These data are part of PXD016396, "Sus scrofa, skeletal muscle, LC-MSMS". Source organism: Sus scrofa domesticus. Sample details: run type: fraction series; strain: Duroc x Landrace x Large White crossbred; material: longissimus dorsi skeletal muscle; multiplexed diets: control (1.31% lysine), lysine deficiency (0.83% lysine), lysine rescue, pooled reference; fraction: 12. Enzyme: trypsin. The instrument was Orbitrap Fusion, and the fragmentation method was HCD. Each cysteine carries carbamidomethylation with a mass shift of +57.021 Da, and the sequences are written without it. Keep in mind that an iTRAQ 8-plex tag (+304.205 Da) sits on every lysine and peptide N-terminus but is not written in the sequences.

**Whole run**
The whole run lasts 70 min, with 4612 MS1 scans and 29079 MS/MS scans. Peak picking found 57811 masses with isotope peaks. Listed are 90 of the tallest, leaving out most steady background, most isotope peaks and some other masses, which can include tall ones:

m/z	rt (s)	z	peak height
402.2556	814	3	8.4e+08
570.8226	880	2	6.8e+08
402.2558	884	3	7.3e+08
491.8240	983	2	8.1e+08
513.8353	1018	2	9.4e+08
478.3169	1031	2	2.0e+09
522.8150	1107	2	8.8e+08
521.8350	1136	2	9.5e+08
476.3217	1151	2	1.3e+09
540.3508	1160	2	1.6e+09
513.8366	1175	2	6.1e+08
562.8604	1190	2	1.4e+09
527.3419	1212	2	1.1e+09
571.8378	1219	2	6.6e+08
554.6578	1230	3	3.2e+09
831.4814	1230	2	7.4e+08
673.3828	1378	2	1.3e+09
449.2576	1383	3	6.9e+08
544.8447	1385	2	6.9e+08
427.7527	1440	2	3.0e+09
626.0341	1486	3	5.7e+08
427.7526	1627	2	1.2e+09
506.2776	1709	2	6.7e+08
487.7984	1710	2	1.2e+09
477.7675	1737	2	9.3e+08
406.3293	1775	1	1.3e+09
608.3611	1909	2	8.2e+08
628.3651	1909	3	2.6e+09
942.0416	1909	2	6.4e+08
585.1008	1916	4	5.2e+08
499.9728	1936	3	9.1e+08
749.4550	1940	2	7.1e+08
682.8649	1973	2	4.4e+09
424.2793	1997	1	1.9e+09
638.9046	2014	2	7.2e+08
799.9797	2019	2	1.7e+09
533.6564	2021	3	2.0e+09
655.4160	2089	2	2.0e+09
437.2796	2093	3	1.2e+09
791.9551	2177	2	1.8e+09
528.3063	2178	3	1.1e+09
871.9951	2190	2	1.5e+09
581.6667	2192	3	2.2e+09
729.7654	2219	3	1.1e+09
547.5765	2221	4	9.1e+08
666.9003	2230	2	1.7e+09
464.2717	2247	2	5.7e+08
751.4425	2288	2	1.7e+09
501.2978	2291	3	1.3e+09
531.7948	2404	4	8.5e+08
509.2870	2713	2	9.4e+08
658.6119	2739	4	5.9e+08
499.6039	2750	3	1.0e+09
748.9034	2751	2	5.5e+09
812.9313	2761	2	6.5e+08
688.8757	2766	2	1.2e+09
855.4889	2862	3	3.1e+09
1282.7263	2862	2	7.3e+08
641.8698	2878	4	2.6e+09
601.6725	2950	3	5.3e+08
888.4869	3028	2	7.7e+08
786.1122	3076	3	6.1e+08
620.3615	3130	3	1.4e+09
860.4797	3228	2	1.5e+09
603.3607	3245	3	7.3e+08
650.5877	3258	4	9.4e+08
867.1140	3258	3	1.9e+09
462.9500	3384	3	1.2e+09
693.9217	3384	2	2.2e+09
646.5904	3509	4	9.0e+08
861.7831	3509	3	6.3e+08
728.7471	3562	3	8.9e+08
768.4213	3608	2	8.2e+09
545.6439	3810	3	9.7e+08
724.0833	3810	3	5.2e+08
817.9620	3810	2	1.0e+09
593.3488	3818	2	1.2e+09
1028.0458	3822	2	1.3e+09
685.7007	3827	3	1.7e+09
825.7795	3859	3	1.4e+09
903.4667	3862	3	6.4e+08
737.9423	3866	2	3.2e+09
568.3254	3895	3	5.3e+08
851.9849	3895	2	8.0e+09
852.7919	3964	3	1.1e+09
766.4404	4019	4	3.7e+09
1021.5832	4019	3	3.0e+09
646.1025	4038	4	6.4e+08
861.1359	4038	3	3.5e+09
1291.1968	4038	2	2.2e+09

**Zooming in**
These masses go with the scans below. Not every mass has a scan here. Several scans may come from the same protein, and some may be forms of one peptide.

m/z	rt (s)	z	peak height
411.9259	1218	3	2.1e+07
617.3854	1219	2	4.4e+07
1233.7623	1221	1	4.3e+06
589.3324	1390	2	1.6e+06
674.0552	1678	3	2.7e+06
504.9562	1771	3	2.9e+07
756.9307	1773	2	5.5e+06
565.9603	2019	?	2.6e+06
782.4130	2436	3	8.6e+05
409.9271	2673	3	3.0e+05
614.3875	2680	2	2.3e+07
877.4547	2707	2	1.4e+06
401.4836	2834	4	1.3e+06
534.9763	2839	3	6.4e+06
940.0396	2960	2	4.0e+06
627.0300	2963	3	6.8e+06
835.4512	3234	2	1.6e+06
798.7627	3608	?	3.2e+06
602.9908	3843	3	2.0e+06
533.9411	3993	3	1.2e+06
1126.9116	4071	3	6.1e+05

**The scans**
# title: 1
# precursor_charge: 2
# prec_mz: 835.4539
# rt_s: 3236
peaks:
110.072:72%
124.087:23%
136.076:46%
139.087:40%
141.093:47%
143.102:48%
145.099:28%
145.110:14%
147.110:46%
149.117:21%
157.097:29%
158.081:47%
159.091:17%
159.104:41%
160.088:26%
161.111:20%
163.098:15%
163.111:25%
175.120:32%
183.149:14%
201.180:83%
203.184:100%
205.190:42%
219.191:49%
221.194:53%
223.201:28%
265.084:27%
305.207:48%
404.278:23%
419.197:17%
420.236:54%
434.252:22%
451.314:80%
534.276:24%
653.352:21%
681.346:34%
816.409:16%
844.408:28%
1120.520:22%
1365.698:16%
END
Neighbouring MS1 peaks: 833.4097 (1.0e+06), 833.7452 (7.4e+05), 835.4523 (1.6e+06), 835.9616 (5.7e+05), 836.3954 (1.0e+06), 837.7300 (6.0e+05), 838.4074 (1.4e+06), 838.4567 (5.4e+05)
Fragment annotation:
451.31	y1
420.24	b1
136.08	imm. Y
681.35	b3
844.41	b4
534.28	b2
1120.52	b6
653.35	a3
816.41	a4
Candidate sequences:
  DNFYFEVK, very strong
Source protein: NAD(P) transhydrogenase, mitochondrial (NNT, A0A8D0XT88)

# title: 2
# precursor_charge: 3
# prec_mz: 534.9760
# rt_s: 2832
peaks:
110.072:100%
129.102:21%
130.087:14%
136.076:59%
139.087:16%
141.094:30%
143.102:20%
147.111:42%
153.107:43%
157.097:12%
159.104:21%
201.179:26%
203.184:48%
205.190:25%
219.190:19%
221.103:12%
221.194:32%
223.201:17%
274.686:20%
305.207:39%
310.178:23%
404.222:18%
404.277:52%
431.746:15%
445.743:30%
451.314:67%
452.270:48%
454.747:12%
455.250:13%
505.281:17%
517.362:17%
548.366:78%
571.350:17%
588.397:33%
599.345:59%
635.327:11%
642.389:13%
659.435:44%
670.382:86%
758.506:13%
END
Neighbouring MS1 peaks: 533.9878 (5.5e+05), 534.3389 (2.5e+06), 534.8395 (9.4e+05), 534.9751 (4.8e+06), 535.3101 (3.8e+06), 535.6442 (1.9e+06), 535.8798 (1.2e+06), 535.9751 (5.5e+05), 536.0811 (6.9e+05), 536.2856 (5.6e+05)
Fragment annotation:
110.07	imm. H
670.38	b3
548.37	y2
451.31	y1
599.35	b2
445.74	b5-H2O++
274.69	y2++
404.22	b4++
571.35	a2
642.39	a3
455.25	b5++ 13C
454.75	b5++
Candidate sequences:
  FFAHTFPK, very strong
Source protein: Histidine-rich glycoprotein (A0A8D1ISJ5)

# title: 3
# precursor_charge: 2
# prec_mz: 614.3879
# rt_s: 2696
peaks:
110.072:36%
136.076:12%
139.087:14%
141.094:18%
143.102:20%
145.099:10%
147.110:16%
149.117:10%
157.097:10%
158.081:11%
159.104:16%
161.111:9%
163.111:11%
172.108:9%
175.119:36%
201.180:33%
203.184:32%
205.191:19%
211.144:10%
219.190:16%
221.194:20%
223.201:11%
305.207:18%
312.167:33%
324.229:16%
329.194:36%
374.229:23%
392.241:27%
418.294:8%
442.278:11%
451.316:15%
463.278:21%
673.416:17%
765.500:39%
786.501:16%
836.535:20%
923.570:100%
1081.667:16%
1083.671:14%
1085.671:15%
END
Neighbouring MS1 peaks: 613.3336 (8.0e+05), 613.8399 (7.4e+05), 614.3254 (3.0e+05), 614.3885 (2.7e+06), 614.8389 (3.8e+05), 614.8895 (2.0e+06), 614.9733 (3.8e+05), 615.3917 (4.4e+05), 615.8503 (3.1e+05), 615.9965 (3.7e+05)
Fragment annotation:
765.50	y7
175.12	y1
329.19	y3
312.17	y3-NH3
392.24	b1
463.28	b2
836.54	y8
673.42	b4
324.23	int(PLL)
786.50	b5
442.28	y4
Candidate sequences:
  SAPLLLPGR, very strong
Source protein: NAD(P) transhydrogenase, mitochondrial (NNT, A0A8D0XT88)

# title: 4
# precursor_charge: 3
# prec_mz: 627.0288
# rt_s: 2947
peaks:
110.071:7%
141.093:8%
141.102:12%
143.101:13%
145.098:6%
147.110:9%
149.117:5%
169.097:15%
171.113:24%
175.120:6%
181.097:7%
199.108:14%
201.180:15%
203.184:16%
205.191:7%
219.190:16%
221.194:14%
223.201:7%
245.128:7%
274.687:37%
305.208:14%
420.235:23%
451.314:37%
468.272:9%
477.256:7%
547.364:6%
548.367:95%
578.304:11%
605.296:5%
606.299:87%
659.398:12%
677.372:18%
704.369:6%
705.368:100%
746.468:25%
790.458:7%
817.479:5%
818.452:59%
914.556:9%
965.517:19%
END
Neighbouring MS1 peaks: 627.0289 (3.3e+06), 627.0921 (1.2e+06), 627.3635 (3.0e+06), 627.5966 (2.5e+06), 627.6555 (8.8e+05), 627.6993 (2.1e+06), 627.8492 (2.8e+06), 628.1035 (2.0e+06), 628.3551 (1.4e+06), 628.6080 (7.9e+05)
Fragment annotation:
705.37	b4
548.37	y2
606.30	b3
818.45	b5
451.31	y1
274.69	y2++
746.47	y4
171.11	int(PT-CO)
420.24	b1
965.52	b6
677.37	a4
169.10	int(PA)
199.11	int(PT)
305.21	cleaved tag
141.10	int(PA-CO)
578.30	a3
914.56	y6
245.13	int(FP)
477.26	b2
790.46	a5
181.10	int(PT-H2O)
Candidate sequences:
  DGEVIFPAPTPK, very strong
Source protein: NAD(P) transhydrogenase, mitochondrial (NNT, A0A8D0XT88)

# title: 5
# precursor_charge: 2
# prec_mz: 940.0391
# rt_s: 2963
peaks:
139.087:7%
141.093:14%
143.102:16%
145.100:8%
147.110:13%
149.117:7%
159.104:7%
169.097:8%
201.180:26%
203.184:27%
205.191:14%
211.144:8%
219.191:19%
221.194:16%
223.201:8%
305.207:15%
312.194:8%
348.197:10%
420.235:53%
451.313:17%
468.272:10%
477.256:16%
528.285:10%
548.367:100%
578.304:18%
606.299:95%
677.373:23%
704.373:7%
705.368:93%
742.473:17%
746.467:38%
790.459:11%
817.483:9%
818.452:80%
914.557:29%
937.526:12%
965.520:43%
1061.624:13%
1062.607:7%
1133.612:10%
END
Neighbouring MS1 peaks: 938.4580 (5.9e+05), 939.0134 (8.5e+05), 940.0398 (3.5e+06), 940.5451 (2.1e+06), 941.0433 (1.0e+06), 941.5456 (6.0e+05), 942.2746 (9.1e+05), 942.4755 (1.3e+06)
Same neutral mass as scan 4, at another charge and at about the same time. Shared peaks include that scan's b3, b4, b5, b6, y1, y2, y4 and y6.
Fragment annotation:
548.37	y2
606.30	b3
705.37	b4
818.45	b5
420.24	b1
965.52	b6
746.47	y4
914.56	y6
677.37	a4
578.30	a3
451.31	y1
477.26	b2
1061.62	y7
937.53	a6
790.46	a5
1133.61	b8
169.10	int(PA)
Candidate sequences:
  DGEVIFPAPTPK, very strong
Source protein: NAD(P) transhydrogenase, mitochondrial (NNT, A0A8D0XT88)

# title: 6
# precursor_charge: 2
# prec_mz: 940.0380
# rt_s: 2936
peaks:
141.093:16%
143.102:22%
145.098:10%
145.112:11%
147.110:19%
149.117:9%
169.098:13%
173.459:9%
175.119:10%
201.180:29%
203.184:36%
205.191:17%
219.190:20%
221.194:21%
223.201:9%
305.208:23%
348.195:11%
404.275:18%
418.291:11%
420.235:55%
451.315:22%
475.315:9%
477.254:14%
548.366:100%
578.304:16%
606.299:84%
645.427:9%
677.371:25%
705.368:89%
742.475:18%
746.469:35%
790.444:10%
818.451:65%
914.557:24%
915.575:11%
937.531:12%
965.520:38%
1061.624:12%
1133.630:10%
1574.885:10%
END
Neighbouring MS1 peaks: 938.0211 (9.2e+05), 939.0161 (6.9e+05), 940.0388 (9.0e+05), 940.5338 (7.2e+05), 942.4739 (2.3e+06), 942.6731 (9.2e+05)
Same precursor as scan 5 and at about the same time. The peaks in common include that scan's b4, b5, b6, y1, y2, y4, y6 and y7.
Fragment annotation:
548.37	y2
705.37	b4
606.30	b3
818.45	b5
420.24	b1
965.52	b6
746.47	y4
677.37	a4
914.56	y6
451.32	y1
578.30	a3
477.25	b2
169.10	int(PA)
1061.62	y7
Candidate sequences:
  DGEVIFPAPTPK, very strong
Source protein: NAD(P) transhydrogenase, mitochondrial (NNT, A0A8D0XT88)

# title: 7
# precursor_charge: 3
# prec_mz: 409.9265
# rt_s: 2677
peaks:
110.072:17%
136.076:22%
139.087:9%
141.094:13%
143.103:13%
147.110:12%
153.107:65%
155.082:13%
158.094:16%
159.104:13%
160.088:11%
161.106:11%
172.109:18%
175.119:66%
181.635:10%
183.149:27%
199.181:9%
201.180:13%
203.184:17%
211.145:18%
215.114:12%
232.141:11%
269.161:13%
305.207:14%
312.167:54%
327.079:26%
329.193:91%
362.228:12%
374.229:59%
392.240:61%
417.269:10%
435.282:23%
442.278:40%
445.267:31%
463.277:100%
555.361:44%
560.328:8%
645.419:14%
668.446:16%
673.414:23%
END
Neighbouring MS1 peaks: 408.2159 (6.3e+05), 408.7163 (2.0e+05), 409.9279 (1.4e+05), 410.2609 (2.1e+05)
The same neutral mass as scan 3, in a different charge state and at about the same time. Shared peaks include scan 3's b1, b2, b4, y1, y3 and y4.
Fragment annotation:
463.28	b2
329.19	y3
175.12	y1
392.24	b1
312.17	y3-NH3
555.36	y5
442.28	y4
445.27	b2-H2O
183.15	int(PL-CO)
673.41	b4
435.28	a2
211.15	int(PL)
668.45	y6
158.09	y1-NH3
155.08	int(PG)
215.11	y2-NH3
232.14	y2
560.33	b3
Candidate sequences:
  SAPLLLPGR, very strong
Source protein: NAD(P) transhydrogenase, mitochondrial (NNT, A0A8D0XT88)

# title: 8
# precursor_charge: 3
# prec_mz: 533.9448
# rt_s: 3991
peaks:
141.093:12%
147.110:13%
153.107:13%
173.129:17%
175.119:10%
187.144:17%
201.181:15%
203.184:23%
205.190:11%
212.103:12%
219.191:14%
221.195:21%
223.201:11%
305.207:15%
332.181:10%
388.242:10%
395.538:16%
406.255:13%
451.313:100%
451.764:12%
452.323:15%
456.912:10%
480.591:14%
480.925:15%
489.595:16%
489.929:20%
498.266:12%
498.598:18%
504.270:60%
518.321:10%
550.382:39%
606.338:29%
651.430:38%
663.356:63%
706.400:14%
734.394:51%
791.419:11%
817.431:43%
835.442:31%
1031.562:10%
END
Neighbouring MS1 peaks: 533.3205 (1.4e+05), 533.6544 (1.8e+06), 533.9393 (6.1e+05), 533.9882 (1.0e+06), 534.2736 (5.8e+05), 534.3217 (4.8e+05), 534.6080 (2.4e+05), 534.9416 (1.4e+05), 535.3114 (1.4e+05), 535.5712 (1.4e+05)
Fragment annotation: no ion series assigned
Candidate sequences: not identified

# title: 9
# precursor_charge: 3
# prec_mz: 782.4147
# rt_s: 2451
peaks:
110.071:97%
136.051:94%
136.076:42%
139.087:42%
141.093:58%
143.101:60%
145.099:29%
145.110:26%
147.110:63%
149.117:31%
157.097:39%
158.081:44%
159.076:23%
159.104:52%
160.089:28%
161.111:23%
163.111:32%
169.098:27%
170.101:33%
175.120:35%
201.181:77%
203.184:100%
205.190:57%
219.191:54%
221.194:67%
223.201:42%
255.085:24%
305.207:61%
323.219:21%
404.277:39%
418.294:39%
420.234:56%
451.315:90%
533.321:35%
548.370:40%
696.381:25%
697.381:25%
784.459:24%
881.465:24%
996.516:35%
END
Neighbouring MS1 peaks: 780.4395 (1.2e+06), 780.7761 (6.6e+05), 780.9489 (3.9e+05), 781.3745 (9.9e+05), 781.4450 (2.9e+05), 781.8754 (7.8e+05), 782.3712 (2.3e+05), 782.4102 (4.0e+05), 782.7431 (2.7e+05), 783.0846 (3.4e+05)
Fragment annotation:
110.07	imm. H
451.32	y1
136.08	imm. Y
881.47	y13-H2O++
Candidate sequences:
  FNQTYQLAHGTAEEK, weak
Source protein: Tubulin--tyrosine ligase-like protein 12 (A0A480VQ00), if the peptide is right

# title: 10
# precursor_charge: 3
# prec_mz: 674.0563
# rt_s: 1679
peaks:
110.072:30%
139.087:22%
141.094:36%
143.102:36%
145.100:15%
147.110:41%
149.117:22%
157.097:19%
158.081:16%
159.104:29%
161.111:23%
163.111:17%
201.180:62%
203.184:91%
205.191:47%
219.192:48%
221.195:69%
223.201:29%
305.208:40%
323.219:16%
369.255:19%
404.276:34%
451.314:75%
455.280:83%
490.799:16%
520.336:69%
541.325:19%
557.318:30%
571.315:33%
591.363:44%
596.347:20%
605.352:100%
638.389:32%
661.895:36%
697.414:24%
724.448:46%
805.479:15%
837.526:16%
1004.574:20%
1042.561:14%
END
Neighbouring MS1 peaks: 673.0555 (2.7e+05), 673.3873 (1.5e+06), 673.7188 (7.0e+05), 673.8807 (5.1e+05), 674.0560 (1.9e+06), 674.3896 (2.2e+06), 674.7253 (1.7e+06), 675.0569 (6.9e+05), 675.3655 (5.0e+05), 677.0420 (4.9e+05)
Fragment annotation: no ion series assigned
Candidate sequences: not identified

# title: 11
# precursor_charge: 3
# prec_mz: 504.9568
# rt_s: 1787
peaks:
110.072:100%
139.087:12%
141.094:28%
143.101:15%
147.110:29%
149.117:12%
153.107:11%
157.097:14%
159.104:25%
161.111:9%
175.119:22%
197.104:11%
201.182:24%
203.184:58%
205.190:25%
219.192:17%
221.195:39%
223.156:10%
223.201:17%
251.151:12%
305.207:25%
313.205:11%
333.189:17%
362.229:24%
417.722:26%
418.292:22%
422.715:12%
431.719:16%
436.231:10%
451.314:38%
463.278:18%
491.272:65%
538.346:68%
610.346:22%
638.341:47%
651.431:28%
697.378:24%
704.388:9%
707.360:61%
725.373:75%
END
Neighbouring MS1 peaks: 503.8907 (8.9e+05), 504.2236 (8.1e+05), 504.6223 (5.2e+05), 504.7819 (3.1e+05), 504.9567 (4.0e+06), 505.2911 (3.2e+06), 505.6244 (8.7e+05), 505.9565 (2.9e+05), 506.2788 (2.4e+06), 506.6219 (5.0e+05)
Fragment annotation:
110.07	imm. H
725.37	b4
538.35	y2
491.27	b2
707.36	b4-H2O
638.34	b3
451.31	y1
651.43	y3
362.23	b1
697.38	a4
610.35	a3
463.28	a2
431.72	b5++
422.72	b5-H2O++
251.15	int(HL)
Candidate sequences:
  GEFSHLSK, very strong
Source protein: Histidine-rich glycoprotein (A0A8D1ISJ5)

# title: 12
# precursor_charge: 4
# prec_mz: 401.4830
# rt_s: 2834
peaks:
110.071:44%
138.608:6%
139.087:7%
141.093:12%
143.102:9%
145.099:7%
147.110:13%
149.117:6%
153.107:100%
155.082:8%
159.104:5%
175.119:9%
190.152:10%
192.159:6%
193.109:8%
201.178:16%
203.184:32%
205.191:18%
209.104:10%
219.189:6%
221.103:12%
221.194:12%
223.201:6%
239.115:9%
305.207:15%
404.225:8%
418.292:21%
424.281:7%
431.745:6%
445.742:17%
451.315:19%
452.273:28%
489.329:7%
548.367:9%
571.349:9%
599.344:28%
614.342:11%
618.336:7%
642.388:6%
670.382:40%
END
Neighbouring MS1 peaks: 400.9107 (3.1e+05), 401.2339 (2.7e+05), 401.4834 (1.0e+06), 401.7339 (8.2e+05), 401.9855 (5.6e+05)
Same neutral mass as scan 2, in a different charge state and at about the same time. Shared peaks include scan 2's b2, b3, b4++, y1 and y2.
Fragment annotation:
110.07	imm. H
670.38	b3
599.34	b2
452.27	b1
451.32	y1
445.74	b5-H2O++
548.37	y2
571.35	a2
404.23	b4++
424.28	a1
642.39	a3
Candidate sequences:
  FFAHTFPK, very strong
Source protein: Histidine-rich glycoprotein (A0A8D1ISJ5)

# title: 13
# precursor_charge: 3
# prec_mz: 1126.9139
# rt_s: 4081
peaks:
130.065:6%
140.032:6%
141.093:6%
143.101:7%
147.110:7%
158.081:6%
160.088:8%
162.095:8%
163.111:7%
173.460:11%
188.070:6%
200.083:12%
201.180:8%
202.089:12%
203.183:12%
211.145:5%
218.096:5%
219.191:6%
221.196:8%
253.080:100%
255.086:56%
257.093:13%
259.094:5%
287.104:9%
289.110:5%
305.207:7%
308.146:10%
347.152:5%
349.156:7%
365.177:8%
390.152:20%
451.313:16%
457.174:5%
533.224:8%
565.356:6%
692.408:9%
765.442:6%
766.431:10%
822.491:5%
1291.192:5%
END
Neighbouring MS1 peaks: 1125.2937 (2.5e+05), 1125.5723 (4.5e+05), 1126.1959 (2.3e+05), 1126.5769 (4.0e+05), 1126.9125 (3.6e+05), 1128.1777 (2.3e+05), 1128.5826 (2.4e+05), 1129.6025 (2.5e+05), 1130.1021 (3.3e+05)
Fragment annotation: no ion series assigned
Candidate sequences: not identified

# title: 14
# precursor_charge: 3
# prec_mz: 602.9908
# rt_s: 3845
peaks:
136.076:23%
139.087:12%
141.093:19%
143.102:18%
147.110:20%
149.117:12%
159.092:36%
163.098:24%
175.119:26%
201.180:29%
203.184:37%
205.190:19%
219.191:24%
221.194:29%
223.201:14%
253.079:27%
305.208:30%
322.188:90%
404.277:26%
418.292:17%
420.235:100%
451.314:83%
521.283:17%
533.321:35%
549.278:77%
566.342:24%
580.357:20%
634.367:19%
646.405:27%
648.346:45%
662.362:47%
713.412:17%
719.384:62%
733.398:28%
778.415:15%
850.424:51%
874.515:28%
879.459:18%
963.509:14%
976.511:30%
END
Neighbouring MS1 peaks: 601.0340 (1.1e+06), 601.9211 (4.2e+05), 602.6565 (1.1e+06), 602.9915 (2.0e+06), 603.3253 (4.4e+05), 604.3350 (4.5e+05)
Fragment annotation:
451.31	y1
719.38	b4
850.42	b5
648.35	b3
533.32	b2
404.28	b1
566.34	y2
713.41	y3
963.51	b6
Candidate sequences:
  VEDAMLMFDK, very strong
Source protein: RNA-binding protein Musashi homolog 2 (A0A480EQ81)

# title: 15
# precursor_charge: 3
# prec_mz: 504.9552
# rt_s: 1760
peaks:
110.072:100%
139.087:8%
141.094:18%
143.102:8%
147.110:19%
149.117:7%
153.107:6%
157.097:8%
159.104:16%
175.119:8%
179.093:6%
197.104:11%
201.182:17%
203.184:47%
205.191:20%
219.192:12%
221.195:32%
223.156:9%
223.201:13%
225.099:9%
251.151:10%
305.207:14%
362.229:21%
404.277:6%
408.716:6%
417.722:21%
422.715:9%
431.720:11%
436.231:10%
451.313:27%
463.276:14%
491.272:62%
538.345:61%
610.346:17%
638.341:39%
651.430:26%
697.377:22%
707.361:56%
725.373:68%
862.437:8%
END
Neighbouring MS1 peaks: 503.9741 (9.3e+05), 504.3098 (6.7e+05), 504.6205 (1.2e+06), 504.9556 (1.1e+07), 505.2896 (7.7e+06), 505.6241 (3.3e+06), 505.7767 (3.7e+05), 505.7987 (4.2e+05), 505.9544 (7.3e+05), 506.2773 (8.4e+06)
Same precursor as scan 11 and at about the same time. Shared peaks include scan 11's b1, b2, b3, b4, b5++, y1, y2 and y3.
Fragment annotation:
110.07	imm. H
725.37	b4
491.27	b2
538.35	y2
707.36	b4-H2O
638.34	b3
451.31	y1
651.43	y3
697.38	a4
362.23	b1
610.35	a3
463.28	a2
431.72	b5++
197.10	int(SH-CO)
251.15	int(HL)
223.16	int(HL-CO)
225.10	int(SH)
422.72	b5-H2O++
862.44	b5
Candidate sequences:
  GEFSHLSK, very strong
Source protein: Histidine-rich glycoprotein (A0A8D1ISJ5)

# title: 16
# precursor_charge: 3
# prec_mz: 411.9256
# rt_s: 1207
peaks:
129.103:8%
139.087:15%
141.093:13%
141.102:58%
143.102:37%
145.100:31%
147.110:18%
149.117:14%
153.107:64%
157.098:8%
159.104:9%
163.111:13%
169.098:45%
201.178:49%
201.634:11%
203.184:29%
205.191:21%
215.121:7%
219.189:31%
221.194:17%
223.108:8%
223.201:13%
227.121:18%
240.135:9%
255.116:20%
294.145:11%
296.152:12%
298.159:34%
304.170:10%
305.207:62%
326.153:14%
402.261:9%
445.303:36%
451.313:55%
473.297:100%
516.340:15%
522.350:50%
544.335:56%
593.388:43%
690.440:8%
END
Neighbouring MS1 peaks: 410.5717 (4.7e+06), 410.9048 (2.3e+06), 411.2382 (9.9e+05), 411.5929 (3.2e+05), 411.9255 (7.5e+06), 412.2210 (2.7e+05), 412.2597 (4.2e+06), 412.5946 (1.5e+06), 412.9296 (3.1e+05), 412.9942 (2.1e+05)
Fragment annotation:
473.30	b2
305.21	cleaved tag
544.34	b3
451.31	y1
522.35	y2
593.39	y3
445.30	a2
516.34	a3
402.26	b1
690.44	y4
Candidate sequences:
  PAAPAAK, strong

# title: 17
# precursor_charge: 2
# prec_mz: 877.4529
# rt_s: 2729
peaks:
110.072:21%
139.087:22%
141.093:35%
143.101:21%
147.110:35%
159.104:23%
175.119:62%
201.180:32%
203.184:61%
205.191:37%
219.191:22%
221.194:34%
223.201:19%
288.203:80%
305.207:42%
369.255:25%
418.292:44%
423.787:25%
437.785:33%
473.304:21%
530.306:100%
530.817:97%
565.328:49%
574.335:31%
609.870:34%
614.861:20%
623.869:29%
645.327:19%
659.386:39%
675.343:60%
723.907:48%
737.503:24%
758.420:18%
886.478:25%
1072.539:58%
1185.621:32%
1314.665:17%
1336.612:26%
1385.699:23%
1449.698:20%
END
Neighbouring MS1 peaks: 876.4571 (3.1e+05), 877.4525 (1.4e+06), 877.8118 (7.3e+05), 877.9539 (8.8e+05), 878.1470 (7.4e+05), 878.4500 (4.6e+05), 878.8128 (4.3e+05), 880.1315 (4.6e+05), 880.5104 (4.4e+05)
Fragment annotation:
288.20	y2
175.12	y1
675.34	y6
1336.61	y12
Candidate sequences:
  IATTCLDGSQDLR, strong
Source protein: Histidine-rich glycoprotein (A0A8D1ISJ5)

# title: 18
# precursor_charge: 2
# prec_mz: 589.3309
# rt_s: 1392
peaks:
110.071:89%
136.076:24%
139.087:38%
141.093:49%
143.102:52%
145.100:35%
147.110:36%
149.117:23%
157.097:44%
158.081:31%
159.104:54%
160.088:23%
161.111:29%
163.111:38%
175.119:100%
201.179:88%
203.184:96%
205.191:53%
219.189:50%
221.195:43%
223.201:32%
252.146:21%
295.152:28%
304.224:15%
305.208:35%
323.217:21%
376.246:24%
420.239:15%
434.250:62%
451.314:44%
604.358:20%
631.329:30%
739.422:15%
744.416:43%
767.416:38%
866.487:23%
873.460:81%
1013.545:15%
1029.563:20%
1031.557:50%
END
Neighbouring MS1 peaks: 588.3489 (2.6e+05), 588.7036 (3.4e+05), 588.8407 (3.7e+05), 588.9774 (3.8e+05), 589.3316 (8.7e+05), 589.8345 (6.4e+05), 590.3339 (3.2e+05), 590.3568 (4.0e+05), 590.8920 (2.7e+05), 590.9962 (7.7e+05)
Fragment annotation:
175.12	y1
110.07	imm. H
434.25	b1
744.42	y6
767.42	b4
631.33	y5
295.15	y2-NH3
136.08	imm. Y
866.49	b5
604.36	b3
739.42	a4
Candidate sequences:
  EIGYVHR, very strong
Source protein: Histidine-rich glycoprotein (A0A8D1ISJ5)

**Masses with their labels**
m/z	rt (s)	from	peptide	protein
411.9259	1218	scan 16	PAAPAAK	-
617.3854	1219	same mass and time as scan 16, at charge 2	PAAPAAK	-
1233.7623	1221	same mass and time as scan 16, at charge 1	PAAPAAK	-
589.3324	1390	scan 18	EIGYVHR	Histidine-rich glycoprotein (A0A8D1ISJ5)
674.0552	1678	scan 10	no label	-
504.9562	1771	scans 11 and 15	GEFSHLSK	Histidine-rich glycoprotein (A0A8D1ISJ5)
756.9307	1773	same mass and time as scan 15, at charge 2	GEFSHLSK	Histidine-rich glycoprotein (A0A8D1ISJ5)
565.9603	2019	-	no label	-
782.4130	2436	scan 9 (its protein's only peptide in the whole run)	FNQTYQLAHGTAEEK (uncertain)	Tubulin--tyrosine ligase-like protein 12 (A0A480VQ00), if the peptide is right (rests on one peptide)
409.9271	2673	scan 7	SAPLLLPGR	NNT
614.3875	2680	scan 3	SAPLLLPGR	NNT
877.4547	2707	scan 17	IATTCLDGSQDLR	Histidine-rich glycoprotein (A0A8D1ISJ5)
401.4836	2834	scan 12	FFAHTFPK	Histidine-rich glycoprotein (A0A8D1ISJ5)
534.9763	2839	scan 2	FFAHTFPK	Histidine-rich glycoprotein (A0A8D1ISJ5)
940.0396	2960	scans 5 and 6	DGEVIFPAPTPK	NNT
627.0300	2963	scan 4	DGEVIFPAPTPK	NNT
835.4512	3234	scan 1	DNFYFEVK	NNT
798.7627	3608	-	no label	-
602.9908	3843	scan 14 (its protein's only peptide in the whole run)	VEDAMLMFDK	RNA-binding protein Musashi homolog 2 (A0A480EQ81) (rests on one peptide)
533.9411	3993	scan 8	no label	-
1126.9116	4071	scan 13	no label	-

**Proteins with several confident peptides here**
- Scans 1, 3, 4, 5, 6 and 7: 3 peptides of NAD(P) transhydrogenase, mitochondrial (NNT, A0A8D0XT88). These scans cover residues 431-438, 458-469 and 796-804 of its 1113 residues.
- Scans 2, 11, 12, 15, 17 and 18: 4 peptides of Histidine-rich glycoprotein (A0A8D1ISJ5). These scans cover residues 111-123, 491-497 and 546-561 of its 561 residues.